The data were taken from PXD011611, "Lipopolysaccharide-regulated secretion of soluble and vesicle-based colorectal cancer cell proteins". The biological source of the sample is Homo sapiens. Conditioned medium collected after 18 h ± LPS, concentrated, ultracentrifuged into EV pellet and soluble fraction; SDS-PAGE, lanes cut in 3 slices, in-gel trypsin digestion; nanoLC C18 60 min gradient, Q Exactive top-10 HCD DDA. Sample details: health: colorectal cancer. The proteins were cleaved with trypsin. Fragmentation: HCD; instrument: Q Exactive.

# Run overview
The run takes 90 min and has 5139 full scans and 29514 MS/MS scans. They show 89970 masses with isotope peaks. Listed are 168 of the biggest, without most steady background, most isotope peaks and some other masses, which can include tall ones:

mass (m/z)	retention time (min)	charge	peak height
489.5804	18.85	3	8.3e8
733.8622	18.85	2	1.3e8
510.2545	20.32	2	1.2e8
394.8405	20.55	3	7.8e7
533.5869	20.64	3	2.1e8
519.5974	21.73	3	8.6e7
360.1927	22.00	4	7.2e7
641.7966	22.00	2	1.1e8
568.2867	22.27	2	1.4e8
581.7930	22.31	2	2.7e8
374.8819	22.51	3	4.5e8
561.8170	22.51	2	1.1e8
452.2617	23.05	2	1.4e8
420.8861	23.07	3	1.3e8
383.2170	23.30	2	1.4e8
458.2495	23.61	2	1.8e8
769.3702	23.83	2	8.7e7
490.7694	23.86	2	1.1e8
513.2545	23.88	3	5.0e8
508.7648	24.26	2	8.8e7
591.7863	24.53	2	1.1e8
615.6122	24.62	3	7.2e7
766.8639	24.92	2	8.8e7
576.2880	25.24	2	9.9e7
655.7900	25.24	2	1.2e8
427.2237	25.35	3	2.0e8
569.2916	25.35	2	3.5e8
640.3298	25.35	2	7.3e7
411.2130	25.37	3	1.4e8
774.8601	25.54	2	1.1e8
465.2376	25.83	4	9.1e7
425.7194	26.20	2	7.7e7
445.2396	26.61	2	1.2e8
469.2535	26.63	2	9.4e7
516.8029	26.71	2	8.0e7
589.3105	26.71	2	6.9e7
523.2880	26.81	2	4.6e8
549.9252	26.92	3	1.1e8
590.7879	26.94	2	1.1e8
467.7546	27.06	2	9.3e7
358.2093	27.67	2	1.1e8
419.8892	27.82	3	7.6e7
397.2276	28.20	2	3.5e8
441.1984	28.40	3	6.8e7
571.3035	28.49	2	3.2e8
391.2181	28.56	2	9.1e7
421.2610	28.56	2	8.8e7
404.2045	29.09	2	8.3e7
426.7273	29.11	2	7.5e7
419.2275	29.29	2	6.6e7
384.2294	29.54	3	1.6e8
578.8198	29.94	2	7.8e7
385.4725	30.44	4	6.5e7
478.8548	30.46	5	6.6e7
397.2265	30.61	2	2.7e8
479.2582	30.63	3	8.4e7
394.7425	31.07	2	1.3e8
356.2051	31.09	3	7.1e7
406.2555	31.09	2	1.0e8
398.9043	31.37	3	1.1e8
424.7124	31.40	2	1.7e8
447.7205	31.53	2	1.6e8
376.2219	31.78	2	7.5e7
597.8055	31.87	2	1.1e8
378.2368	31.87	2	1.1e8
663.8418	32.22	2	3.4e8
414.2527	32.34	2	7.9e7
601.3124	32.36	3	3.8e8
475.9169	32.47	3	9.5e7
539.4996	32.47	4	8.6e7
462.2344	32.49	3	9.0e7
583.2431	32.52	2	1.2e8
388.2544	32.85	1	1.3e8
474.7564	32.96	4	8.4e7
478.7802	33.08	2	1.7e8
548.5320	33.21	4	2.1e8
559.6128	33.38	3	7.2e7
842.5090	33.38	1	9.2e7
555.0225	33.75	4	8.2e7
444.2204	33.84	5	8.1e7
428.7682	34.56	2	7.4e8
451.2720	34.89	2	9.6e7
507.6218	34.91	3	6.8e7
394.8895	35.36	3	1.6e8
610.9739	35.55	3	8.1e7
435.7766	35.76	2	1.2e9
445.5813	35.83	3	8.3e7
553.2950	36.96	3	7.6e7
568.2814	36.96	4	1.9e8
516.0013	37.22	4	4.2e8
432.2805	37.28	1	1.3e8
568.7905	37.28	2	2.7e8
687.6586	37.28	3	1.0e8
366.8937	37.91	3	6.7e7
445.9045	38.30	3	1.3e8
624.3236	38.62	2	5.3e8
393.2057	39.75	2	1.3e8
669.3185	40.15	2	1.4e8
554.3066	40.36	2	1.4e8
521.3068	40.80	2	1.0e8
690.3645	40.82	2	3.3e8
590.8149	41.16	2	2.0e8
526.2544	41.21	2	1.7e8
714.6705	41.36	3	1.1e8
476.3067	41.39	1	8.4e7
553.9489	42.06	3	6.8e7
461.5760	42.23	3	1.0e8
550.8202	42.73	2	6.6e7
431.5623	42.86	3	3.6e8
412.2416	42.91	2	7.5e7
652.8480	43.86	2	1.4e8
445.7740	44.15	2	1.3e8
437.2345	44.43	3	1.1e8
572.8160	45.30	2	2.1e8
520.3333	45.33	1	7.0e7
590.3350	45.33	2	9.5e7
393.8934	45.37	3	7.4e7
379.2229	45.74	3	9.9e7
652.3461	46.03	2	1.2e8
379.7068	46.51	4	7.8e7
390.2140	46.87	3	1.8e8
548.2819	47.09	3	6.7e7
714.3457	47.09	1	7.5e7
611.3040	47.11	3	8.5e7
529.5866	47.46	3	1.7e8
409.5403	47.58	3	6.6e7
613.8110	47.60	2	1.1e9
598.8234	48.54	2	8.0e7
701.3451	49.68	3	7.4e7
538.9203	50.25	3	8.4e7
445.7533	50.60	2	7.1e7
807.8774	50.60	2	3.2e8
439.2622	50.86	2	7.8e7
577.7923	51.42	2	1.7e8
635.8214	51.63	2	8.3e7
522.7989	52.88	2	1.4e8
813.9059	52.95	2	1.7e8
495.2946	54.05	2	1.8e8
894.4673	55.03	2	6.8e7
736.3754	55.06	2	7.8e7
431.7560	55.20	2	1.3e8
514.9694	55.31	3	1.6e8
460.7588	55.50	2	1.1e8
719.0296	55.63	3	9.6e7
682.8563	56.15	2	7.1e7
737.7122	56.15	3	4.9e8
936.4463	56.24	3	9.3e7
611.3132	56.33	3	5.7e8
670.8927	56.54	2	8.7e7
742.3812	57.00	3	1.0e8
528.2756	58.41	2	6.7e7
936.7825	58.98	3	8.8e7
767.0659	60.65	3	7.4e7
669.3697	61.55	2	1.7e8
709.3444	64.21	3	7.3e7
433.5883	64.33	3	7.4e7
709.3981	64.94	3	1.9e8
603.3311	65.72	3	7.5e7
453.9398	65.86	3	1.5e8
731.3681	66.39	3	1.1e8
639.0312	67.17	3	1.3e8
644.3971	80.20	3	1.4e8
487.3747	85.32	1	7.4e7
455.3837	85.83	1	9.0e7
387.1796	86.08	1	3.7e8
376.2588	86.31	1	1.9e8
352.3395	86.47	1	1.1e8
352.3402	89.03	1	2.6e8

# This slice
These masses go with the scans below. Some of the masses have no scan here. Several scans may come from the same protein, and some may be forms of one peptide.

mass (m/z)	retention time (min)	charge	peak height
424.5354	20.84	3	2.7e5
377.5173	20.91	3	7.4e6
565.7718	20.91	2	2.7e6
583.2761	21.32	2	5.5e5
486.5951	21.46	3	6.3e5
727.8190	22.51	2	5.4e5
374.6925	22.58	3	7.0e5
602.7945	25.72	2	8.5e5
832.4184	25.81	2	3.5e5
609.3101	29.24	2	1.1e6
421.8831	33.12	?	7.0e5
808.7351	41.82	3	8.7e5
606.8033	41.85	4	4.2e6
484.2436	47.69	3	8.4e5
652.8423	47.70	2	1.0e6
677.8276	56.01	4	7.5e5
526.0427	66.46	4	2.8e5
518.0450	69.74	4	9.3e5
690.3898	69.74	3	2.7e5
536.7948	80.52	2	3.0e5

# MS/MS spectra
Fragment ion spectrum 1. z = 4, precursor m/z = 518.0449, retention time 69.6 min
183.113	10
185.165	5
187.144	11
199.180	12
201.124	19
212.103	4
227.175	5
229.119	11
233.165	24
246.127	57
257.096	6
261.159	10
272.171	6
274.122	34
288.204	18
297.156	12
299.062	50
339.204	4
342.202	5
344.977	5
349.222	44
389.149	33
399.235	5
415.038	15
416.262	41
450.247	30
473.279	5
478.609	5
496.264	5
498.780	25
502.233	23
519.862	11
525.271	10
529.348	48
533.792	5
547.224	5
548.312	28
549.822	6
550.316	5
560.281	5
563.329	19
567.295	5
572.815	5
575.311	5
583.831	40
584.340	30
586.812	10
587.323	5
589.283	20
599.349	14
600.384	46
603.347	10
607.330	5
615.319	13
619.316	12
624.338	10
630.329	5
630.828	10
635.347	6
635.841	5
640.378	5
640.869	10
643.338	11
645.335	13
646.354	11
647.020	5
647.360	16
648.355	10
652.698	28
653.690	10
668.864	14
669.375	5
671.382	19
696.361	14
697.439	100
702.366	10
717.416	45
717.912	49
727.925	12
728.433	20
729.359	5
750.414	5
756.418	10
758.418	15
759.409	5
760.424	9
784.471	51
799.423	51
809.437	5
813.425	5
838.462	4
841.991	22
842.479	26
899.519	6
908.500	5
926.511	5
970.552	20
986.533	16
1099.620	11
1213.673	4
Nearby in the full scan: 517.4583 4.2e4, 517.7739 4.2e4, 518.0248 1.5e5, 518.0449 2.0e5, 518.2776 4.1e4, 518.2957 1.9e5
Hits:
  IC[Carbamidomethyl]LDILKDKWSPALQIR (high)
Source protein: Ubiquitin-conjugating enzyme E2 N (UBE2N, P61088)
Labelled peaks: a2 246.127; b2 274.122; y2 288.204; LDI internal 342.202; y6++ 349.222; C[Carbamidomethyl]LD internal 389.149; y3-NH3 399.235; y3 416.262; b4 502.233; y4 529.348; y9++ 549.822; b9++ 550.316; a5 587.323; y15+++ 599.349; y5 600.384; b5 615.319; y16+++ 652.698; y11++ 671.382; y6 697.439; y12++ 727.925; y12++ isotope 728.433; y7 784.471; y14++ 841.991; y8 970.552; b9 1099.620; y10 1213.673

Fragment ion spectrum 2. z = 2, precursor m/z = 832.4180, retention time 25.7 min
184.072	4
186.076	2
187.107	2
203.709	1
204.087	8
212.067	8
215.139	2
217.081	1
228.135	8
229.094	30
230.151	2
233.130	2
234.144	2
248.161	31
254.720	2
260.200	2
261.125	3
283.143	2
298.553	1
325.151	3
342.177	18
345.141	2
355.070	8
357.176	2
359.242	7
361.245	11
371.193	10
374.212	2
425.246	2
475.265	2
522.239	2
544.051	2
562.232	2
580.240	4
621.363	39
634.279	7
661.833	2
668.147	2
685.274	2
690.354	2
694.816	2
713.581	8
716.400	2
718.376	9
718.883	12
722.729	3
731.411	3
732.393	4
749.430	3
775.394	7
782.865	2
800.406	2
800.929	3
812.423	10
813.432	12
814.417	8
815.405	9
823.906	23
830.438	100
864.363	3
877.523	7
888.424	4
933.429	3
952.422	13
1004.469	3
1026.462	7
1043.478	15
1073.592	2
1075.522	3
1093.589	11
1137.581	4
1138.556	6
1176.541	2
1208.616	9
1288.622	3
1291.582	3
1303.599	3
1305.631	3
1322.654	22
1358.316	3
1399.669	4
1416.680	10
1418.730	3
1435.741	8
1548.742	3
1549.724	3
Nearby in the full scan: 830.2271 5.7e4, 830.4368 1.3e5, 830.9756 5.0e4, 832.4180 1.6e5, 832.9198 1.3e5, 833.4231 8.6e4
Hits:
  NNLNDSEKQPYITK (high)
Source protein: High mobility group protein B3 (HMGB3, O15347)
Labelled peaks: b2-NH3 212.067; IT internal 215.139; SE internal 217.081; NL internal 228.135; b2 229.094; y2-H2O 230.151; PY-CO internal 233.130; y2 248.161; PY internal 261.125; b3-NH3 325.151; b3 342.177; y3 361.245; b9++ 522.239; y5 621.363; y11++ 661.833; y12++ 718.376; y12++ isotope 718.883; y6-H2O 731.411; y6-NH3 732.393; y13++ 775.394; precursor-NH3++ 823.906; y7 877.523; b9 1043.478; y9 1093.589; y10 1208.616; b11 1303.599; y11-NH3 1305.631; y11 1322.654; b12 1416.680; y12-NH3 1418.730; y12 1435.741

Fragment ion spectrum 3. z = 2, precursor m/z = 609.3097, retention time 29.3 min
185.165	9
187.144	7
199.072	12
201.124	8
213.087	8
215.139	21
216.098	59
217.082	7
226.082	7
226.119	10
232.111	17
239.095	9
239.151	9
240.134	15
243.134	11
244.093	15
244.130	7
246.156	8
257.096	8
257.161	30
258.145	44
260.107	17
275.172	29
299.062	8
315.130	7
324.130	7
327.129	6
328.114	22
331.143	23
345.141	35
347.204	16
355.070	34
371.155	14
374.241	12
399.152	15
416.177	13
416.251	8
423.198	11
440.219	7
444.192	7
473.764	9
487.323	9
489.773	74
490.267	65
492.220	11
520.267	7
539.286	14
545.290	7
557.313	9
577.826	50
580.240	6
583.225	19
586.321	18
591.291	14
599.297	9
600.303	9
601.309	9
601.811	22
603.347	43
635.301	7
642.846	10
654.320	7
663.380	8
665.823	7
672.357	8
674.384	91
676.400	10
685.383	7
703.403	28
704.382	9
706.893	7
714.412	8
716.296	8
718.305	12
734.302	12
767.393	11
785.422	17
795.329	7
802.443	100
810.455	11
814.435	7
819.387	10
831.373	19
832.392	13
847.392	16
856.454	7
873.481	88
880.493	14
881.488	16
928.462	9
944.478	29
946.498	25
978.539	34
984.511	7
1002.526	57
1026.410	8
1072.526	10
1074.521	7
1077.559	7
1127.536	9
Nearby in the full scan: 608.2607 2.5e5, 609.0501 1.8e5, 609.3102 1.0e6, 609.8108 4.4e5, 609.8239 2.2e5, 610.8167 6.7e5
Hits:
  TNEAQAIE[Methyl]TAR (fairly high)
Source protein: Ubiquitin-conjugating enzyme E2 N (UBE2N, P61088) (or a close relative)
Labelled peaks: b2-NH3 199.072; b2 216.098; y2 246.156; NEA internal 315.130; b3-H2O 327.129; b3-NH3 328.114; b3 345.141; y3 347.204; b4-NH3 399.152; b4 416.177; y4 490.267; y5-NH3 586.321; precursor-H2O++ 600.303; y5 603.347; y6 674.384; y7-NH3 785.422; y7 802.443; y8-NH3 856.454; y8 873.481; y9-H2O 984.511; y9 1002.526

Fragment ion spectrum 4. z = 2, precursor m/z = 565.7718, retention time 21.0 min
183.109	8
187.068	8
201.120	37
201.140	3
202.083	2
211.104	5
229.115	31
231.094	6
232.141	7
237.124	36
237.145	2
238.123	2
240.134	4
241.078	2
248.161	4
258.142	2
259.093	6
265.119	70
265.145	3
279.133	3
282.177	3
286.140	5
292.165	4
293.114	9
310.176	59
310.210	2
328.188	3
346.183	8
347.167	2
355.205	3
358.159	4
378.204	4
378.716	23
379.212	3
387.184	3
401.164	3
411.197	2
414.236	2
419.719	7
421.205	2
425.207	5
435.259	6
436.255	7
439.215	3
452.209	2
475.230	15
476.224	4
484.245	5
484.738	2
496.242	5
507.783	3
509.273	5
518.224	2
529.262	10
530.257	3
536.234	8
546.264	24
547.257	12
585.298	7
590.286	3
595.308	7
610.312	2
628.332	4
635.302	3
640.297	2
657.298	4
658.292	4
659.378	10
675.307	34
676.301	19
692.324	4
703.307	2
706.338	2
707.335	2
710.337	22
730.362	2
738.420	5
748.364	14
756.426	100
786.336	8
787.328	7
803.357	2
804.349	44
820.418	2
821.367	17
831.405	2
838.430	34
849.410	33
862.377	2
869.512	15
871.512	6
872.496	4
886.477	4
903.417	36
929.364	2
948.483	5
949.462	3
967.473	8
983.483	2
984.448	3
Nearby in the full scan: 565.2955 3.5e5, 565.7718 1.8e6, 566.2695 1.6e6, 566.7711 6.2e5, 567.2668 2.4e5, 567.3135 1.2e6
Hits:
  YEKDVADYK (high)
Source protein: High mobility group protein B3 (HMGB3, O15347)
Labelled peaks: a2 265.119; DVA internal 286.140; y2-H2O 292.165; b2 293.114; y2 310.176; DVAD internal 401.164; KDVA internal 414.236; y7++ 419.719; b3 421.205; y3 425.207; y8-H2O++ 475.230; y8++ 484.245; y4 496.242; b4-H2O 518.224; b4 536.234; y5 595.308; b5 635.302; y6-H2O 692.324; b6 706.338; y6 710.337; b7-H2O 803.357; b7-NH3 804.349; y7-H2O 820.418; b7 821.367; y7 838.430; y8-H2O 949.462; y8 967.473; b8 984.448
Probable second peptide in the scan: EVVEEAENGR (2+), giving y2 232.141; b3 328.188; y3 346.183; y5 546.264; y6 675.307; y8 903.417

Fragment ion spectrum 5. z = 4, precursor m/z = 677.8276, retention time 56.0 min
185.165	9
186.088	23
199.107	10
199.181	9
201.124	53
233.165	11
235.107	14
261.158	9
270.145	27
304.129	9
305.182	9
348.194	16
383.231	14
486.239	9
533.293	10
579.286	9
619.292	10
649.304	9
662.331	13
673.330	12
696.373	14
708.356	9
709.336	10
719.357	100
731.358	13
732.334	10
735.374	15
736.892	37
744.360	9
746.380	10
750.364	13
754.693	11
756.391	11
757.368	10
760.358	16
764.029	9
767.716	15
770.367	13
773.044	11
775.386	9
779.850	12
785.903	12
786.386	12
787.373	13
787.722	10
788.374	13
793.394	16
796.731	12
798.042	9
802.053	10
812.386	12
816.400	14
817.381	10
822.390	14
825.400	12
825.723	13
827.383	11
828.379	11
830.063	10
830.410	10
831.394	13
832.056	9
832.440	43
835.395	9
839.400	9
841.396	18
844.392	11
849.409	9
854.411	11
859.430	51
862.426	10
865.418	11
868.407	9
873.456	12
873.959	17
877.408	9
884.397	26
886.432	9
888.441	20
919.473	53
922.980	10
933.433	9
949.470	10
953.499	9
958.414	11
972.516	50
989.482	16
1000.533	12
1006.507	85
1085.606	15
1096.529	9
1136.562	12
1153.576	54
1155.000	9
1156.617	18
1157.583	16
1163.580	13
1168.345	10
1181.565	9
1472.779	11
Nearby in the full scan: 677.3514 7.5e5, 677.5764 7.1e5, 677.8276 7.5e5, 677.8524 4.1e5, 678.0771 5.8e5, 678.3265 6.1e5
Hits: no confident match
A peptide near this m/z would explain some peaks: SLFSSIGEVESAK (2+), giving b2 201.124; y3 305.182; b3 348.194; y5 533.293; y6 662.331; y7 719.357; y8 832.440; y9 919.473; y10 1006.507; y11 1153.576

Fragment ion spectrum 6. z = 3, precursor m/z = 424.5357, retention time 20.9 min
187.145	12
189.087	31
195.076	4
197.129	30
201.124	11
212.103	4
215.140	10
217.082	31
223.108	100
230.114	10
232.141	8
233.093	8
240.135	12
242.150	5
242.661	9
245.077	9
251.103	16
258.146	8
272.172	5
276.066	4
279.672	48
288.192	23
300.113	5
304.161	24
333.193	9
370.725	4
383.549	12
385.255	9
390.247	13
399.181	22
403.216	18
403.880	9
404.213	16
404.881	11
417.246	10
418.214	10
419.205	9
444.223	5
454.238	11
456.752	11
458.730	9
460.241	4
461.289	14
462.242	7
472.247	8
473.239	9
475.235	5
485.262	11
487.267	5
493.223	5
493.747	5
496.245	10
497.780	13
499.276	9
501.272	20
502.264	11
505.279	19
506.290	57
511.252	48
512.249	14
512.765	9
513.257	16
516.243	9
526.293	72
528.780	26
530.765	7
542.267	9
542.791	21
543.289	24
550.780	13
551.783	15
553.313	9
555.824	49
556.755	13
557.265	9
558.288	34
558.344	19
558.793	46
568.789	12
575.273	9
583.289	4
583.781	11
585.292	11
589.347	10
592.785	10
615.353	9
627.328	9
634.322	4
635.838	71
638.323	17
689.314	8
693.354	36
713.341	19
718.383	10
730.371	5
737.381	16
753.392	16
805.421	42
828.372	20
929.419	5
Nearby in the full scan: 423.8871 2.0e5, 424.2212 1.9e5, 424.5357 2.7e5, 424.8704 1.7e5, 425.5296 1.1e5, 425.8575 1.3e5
Hits:
  SYSESEKQWK (high)
Source protein: CDKN2AIP N-terminal-like protein (CDKN2AIPNL, Q96HQ2)
Labelled peaks: a2 223.108; b2-H2O 233.093; b2 251.103; y2 333.193; y6++ 403.216; y3-NH3 444.223; y7-H2O++ 458.730; y8++ 511.252; y9-H2O++ 583.781; y4 589.347; y9++ 592.785; y5 718.383; y6 805.421

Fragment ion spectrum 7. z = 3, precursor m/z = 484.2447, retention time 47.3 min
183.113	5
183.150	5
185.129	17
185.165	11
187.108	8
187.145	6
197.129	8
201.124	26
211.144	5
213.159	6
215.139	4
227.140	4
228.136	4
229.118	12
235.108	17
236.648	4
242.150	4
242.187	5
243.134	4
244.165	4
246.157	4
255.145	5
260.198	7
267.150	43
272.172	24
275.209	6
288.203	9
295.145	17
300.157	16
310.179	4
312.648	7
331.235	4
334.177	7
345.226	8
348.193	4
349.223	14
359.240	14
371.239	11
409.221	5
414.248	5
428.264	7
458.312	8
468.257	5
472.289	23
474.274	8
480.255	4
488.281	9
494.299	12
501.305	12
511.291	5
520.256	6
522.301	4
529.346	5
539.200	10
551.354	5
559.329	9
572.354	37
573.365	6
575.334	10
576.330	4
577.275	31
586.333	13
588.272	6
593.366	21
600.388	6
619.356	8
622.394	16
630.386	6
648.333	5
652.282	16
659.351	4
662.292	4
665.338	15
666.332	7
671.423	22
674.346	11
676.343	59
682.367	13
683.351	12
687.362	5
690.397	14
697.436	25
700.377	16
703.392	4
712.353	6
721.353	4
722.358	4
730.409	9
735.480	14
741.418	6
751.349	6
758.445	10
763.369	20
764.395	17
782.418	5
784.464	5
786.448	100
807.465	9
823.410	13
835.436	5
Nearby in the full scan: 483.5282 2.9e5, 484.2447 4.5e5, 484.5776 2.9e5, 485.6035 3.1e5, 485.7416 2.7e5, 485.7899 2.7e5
Hits:
  M[Oxidation]PM[Oxidation]FIVNTNVPR (fairly high)
Source protein: Macrophage migration inhibitory factor (MIF, P14174)
Labelled peaks: y2-NH3 255.145; y2 272.172; y3 371.239; y4-NH3 468.257; b4 539.200; y5 586.333; b5 652.282; y6-H2O 682.367; y6-NH3 683.351; y6 700.377; b6 751.349; y7-NH3 782.418

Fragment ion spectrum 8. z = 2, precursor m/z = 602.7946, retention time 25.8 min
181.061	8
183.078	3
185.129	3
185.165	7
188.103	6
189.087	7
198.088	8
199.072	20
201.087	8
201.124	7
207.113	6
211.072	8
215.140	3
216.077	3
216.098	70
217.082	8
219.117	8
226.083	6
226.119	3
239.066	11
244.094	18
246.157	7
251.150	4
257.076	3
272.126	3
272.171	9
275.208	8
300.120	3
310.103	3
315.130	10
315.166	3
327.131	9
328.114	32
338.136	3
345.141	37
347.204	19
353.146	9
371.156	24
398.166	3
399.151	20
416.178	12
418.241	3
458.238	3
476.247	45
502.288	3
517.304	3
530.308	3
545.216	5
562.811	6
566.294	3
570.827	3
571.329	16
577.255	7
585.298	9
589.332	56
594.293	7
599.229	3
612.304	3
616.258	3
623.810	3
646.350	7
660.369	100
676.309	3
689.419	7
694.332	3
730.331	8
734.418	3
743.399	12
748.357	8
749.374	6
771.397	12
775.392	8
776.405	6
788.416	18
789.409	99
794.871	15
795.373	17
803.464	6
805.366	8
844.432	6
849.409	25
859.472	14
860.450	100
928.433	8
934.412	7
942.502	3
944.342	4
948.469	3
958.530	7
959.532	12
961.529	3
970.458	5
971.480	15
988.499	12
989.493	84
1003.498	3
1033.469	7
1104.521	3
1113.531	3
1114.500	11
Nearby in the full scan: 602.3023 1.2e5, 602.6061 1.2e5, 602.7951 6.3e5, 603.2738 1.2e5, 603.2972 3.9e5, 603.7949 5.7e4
Against scan 3, this peptide measures about 13.03 Da lighter. The peaks in common include that scan's b2, b3, b4, y2 and y3. Shifted by that mass: scan 3's y7 to 789.409, y8 to 860.450, y9 to 989.493.
Hits:
  TNEAQ[Deamidated]AIETAR (high)
Source protein: Ubiquitin-conjugating enzyme E2 N (UBE2N, P61088) (or a close relative)
Labelled peaks: EA-H2O internal 183.078; AI internal 185.129; a2 188.103; b2-H2O 198.088; b2-NH3 199.072; EA internal 201.087; b2 216.098; NE-H2O internal 226.083; NE internal 244.094; y2 246.157; AQ[Deamidated]A internal 272.126; NEA internal 315.130; b3-H2O 327.131; b3-NH3 328.114; b3 345.141; y3 347.204; b4-H2O 398.166; b4-NH3 399.151; b4 416.178; y4-H2O 458.238; y4 476.247; b5 545.216; y5 589.332; b6-NH3 599.229; b6 616.258; y6 660.369; y7-H2O 771.397; y7 789.409; y8 860.450; y9-H2O 971.480; y9 989.493

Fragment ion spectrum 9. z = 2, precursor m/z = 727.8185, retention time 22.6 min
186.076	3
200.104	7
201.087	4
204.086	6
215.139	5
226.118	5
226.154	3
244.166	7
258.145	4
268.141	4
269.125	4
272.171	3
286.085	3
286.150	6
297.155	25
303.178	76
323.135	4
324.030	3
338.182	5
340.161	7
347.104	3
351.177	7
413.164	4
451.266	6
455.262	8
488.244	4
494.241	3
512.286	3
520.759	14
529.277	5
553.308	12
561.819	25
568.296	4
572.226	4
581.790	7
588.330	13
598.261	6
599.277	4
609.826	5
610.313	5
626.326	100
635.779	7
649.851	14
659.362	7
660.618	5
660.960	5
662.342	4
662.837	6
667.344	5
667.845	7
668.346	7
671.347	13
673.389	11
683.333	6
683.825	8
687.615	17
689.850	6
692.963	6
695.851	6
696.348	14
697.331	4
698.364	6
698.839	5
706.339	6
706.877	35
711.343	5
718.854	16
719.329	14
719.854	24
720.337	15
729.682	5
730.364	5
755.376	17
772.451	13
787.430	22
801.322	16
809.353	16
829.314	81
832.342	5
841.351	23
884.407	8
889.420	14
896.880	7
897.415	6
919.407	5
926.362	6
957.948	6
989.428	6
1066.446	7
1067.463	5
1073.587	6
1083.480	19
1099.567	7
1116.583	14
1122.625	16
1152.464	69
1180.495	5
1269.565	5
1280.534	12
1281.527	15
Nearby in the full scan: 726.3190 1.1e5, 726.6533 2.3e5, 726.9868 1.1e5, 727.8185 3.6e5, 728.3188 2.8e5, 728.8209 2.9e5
Hits:
  C[Pyro-carbamidomethyl]AAEREEPPEQR (medium)
Source protein: PITH domain-containing protein 1 (PITHD1, Q9GZP4), if the peptide is right
Labelled peaks: b3 286.085; y2-NH3 286.150; y2 303.178; y8++ 520.759; y4 529.277; y5 626.326; y6 755.376; a7 801.322; b7 829.314; y7 884.407; b8 926.362; b10 1152.464; b11 1280.534; b11 isotope 1281.527

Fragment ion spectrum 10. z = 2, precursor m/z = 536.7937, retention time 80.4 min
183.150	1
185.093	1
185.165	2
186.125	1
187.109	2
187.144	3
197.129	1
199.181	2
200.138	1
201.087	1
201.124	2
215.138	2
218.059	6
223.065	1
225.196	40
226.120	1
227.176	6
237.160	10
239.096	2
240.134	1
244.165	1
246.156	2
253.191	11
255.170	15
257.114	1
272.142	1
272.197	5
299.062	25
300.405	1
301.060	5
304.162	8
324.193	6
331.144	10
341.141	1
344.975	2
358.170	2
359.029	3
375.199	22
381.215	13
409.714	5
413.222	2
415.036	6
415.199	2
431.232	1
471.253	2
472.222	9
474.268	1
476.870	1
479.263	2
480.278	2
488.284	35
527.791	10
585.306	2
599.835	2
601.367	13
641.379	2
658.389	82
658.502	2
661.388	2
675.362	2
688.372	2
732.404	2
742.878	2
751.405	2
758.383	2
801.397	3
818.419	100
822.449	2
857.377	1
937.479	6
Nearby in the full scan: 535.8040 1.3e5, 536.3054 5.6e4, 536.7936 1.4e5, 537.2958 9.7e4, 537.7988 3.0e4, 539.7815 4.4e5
Hits:
  [Formyl]-LLC[Carbamidomethyl]GLLAER (fairly high)
Source protein: Macrophage migration inhibitory factor (MIF, P14174)
Labelled peaks: AE internal 201.087; C[Carbamidomethyl]G internal 218.059; a2 227.176; b2-H2O 237.160; b2 255.170; y2 304.162; LC[Carbamidomethyl]G internal 331.144; y3-NH3 358.170; y3 375.199; y7++ 409.714; b3 415.199; y4-NH3 471.253; b4 472.222; y4 488.284; precursor-H2O++ 527.791; b5 585.306; y5 601.367; y6 658.389; y7-NH3 801.397; y7 818.419

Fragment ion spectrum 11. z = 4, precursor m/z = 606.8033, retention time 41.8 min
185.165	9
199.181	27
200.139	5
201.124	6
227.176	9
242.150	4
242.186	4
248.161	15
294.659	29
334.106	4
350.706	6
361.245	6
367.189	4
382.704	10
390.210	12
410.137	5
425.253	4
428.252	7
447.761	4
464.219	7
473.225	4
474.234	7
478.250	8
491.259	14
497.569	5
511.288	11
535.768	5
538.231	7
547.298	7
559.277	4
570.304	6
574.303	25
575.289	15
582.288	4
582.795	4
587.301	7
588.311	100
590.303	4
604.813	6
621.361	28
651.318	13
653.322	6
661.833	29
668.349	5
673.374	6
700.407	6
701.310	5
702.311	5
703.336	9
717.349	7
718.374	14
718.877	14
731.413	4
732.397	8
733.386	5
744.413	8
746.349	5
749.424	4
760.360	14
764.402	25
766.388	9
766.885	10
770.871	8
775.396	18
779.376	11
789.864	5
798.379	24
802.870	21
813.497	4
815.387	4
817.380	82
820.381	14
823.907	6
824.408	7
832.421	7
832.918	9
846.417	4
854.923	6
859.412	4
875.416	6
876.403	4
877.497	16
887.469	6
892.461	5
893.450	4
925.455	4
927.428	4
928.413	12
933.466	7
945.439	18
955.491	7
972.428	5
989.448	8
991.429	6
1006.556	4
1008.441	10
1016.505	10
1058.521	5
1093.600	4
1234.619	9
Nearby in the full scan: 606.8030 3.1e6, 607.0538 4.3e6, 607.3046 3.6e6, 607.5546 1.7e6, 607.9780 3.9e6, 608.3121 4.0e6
Relative to scan 2, the neutral mass is about 760.36 Da heavier. Recurring here: scan 2's y2, y3, y5, y9, y11++, y12++ and y13++. Moved by the same mass: that scan's b2 to 989.448 (b8 here).
Hits:
  KLGEM[Oxidation]WNNLNDSEKQPYITK (high)
Source protein: High mobility group protein B3 (HMGB3, O15347)
Labelled peaks: b2 242.186; y2 248.161; GEM[Oxidation] internal 334.106; y3 361.245; b4 428.252; b5-CH4SO 511.288; y9++ 547.298; b5 575.289; y10++ 604.813; y5 621.361; y11-NH3++ 653.322; y11++ 661.833; b12-NH3++ 701.310; y12++ 718.374; y12++ isotope 718.877; y6-H2O 731.413; y6-NH3 732.397; y6 749.424; y13-H2O++ 766.388; y13-NH3++ 766.885; y13++ 775.396; y14-NH3++ 823.907; y14-NH3++ isotope 824.408; y14++ 832.421; y14++ isotope 832.918; b7 875.416; y15++ 925.455; b8-NH3 972.428; b8 989.448; y8 1006.556; y9 1093.600

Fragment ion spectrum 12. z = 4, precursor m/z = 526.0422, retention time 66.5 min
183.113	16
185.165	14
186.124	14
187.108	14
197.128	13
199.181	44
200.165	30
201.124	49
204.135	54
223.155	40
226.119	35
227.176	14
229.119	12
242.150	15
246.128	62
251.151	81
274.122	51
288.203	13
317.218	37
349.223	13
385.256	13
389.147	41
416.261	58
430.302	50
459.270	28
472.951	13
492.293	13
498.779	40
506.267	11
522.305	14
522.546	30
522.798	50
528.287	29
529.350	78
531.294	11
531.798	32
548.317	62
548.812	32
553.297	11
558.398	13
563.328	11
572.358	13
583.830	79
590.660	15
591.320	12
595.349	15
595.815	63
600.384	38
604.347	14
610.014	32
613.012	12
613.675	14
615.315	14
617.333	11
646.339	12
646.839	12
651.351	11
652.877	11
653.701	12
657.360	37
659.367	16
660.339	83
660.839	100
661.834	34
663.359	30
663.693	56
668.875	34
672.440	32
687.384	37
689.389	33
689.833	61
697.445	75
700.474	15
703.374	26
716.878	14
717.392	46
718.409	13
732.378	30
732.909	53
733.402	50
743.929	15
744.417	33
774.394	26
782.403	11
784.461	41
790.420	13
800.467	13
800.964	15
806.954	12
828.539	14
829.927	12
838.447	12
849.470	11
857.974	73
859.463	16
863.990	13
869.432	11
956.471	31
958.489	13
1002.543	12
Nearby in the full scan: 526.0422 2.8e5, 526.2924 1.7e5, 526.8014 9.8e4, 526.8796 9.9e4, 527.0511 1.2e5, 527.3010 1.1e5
Against scan 1, the neutral mass is about 31.99 Da heavier. The peaks in common include scan 1's b5, y2, y3, y4, y5, y6, y6++ and y7. Shifted by that mass, divided by the ion's charge: scan 1's y8 to 1002.543, y11++ to 687.384, y12++ to 743.929, y14++ to 857.974, y15+++ to 610.014.
Hits:
  IC[Carbamidomethyl]LDILKDKW[Dioxidation]SPALQIR (fairly high)
Source protein: Ubiquitin-conjugating enzyme E2 N (UBE2N, P61088)
Labelled peaks: a2 246.128; b2 274.122; y2 288.203; y6++ 349.223; C[Carbamidomethyl]LD internal 389.147; y3 416.261; y4 529.350; y5 600.384; y15+++ 610.014; b5 615.315; y16+++ 663.359; y16+++ isotope 663.693; y11++ 687.384; y6 697.445; y12++ 743.929; y7 784.461; y13++ 800.467; y13++ isotope 800.964; y14-NH3++ 849.470; y14++ 857.974; y8 1002.543

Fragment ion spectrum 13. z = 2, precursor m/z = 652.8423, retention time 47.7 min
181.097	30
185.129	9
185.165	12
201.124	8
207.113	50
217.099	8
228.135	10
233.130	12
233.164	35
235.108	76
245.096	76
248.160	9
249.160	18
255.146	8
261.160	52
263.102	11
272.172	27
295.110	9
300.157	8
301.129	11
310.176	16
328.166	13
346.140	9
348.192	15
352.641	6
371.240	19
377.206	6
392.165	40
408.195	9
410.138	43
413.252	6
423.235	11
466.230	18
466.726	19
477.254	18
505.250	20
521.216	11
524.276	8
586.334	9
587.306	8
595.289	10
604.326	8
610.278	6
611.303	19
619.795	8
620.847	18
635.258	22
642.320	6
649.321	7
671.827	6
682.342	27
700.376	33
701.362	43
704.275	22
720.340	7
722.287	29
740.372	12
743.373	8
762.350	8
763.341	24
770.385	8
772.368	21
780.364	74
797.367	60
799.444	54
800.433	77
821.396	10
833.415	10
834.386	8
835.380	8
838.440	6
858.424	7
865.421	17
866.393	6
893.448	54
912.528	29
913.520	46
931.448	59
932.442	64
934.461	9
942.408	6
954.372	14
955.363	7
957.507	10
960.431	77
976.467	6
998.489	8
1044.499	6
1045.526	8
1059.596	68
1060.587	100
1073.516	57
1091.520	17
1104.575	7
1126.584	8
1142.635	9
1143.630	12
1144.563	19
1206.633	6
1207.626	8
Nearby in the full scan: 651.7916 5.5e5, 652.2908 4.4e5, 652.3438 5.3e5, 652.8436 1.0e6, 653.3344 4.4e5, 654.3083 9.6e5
Hits:
  PM[Oxidation]FIVNTNVPR with an M+1 precursor (low)
  PM[Oxidation]FIVN[Deamidated]TNVPR (very low)
Source protein: Macrophage migration inhibitory factor (MIF, P14174)
Labelled peaks, assuming the first: b2-CH4SO 181.097; a2 217.099; b2 245.096; y2-NH3 255.146; y2 272.172; b3-CH4SO 328.166; y3 371.240; b3 392.165; a4 477.254; b4 505.250; y5 586.334; y6 700.376; y7 799.444; y8 912.528; y9 1059.596; y10-CH4SO 1142.635; y10-CH4SO isotope 1143.630; y10 1206.633

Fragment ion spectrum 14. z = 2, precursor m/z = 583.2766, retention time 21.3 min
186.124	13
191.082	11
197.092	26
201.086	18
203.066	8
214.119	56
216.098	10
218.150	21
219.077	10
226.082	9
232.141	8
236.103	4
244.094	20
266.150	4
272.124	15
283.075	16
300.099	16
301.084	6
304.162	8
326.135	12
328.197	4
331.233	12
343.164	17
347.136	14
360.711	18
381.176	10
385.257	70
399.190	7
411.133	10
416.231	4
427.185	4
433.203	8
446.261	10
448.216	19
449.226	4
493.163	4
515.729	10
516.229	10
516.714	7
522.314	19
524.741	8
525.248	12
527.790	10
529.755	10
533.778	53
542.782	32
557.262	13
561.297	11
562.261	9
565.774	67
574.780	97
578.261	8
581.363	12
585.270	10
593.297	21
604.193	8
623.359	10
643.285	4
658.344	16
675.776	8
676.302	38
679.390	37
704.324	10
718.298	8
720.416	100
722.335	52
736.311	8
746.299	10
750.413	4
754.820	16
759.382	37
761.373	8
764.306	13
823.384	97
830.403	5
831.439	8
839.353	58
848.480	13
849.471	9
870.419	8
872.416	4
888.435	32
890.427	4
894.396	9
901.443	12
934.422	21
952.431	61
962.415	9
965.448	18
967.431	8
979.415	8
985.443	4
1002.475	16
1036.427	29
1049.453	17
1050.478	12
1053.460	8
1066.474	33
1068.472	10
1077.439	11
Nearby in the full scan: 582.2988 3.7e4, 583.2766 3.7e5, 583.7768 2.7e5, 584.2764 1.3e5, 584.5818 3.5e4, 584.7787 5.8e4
Hits:
  VNETEM[Oxidation]DIAK (high)
Source protein: Protein CREG1 (CREG1, O75629)
Labelled peaks: a2 186.124; b2-NH3 197.092; b2 214.119; y2 218.150; b3-NH3 326.135; y3 331.233; b3 343.164; b4-NH3 427.185; y4 446.261; TEM[Oxidation]D internal 493.163; y9-H2O++ 524.741; y5 593.297; y6-CH4SO 658.344; y6-H2O 704.324; y6 722.335; y7 823.384; y8-CH4SO 888.435; y8-H2O 934.422; y8 952.431; y9-CH4SO 1002.475; y9-NH3 1049.453; y9 1066.474

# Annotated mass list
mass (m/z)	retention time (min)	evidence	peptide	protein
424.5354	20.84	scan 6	SYSESEKQWK	CDKN2AIPNL
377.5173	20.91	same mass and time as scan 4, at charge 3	YEKDVADYK	HMGB3
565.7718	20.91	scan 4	YEKDVADYK	HMGB3
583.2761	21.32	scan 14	VNETEM[Oxidation]DIAK	CREG1
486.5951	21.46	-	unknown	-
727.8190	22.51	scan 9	C[Pyro-carbamidomethyl]AAEREEPPEQR (uncertain)	PITHD1, if the peptide is right
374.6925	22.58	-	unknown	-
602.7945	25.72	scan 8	TNEAQ[Deamidated]AIETAR	UBE2N (or a close relative)
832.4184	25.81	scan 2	NNLNDSEKQPYITK	HMGB3
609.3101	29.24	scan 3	TNEAQAIE[Methyl]TAR	UBE2N (or a close relative)
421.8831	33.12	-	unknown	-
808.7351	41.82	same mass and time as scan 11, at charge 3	KLGEM[Oxidation]WNNLNDSEKQPYITK	HMGB3
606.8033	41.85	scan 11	KLGEM[Oxidation]WNNLNDSEKQPYITK	HMGB3
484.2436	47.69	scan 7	M[Oxidation]PM[Oxidation]FIVNTNVPR	MIF
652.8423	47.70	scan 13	PM[Oxidation]FIVNTNVPR with an M+1 precursor (modification uncertain)	MIF
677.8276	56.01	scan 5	unknown	-
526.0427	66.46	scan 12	IC[Carbamidomethyl]LDILKDKW[Dioxidation]SPALQIR	UBE2N
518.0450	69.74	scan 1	IC[Carbamidomethyl]LDILKDKWSPALQIR	UBE2N
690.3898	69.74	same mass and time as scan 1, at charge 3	IC[Carbamidomethyl]LDILKDKWSPALQIR	UBE2N
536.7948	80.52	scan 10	[Formyl]-LLC[Carbamidomethyl]GLLAER	MIF

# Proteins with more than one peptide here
- Scans 1, 3, 8 and 12: 2 peptides of Ubiquitin-conjugating enzyme E2 N (UBE2N, P61088). These scans cover residues 86-102 and 131-141 of its 152 residues. 1 of the peptides could also come from a close relative.
- Scans 2, 4 and 11: 3 peptides of High mobility group protein B3 (HMGB3, O15347). These scans cover residues 126-145 and 153-161 of its 200 residues.
- Scans 7, 10 and 13: 3 peptides of Macrophage migration inhibitory factor (MIF, P14174). These scans cover residues 1-12 and 79-87 of its 115 residues.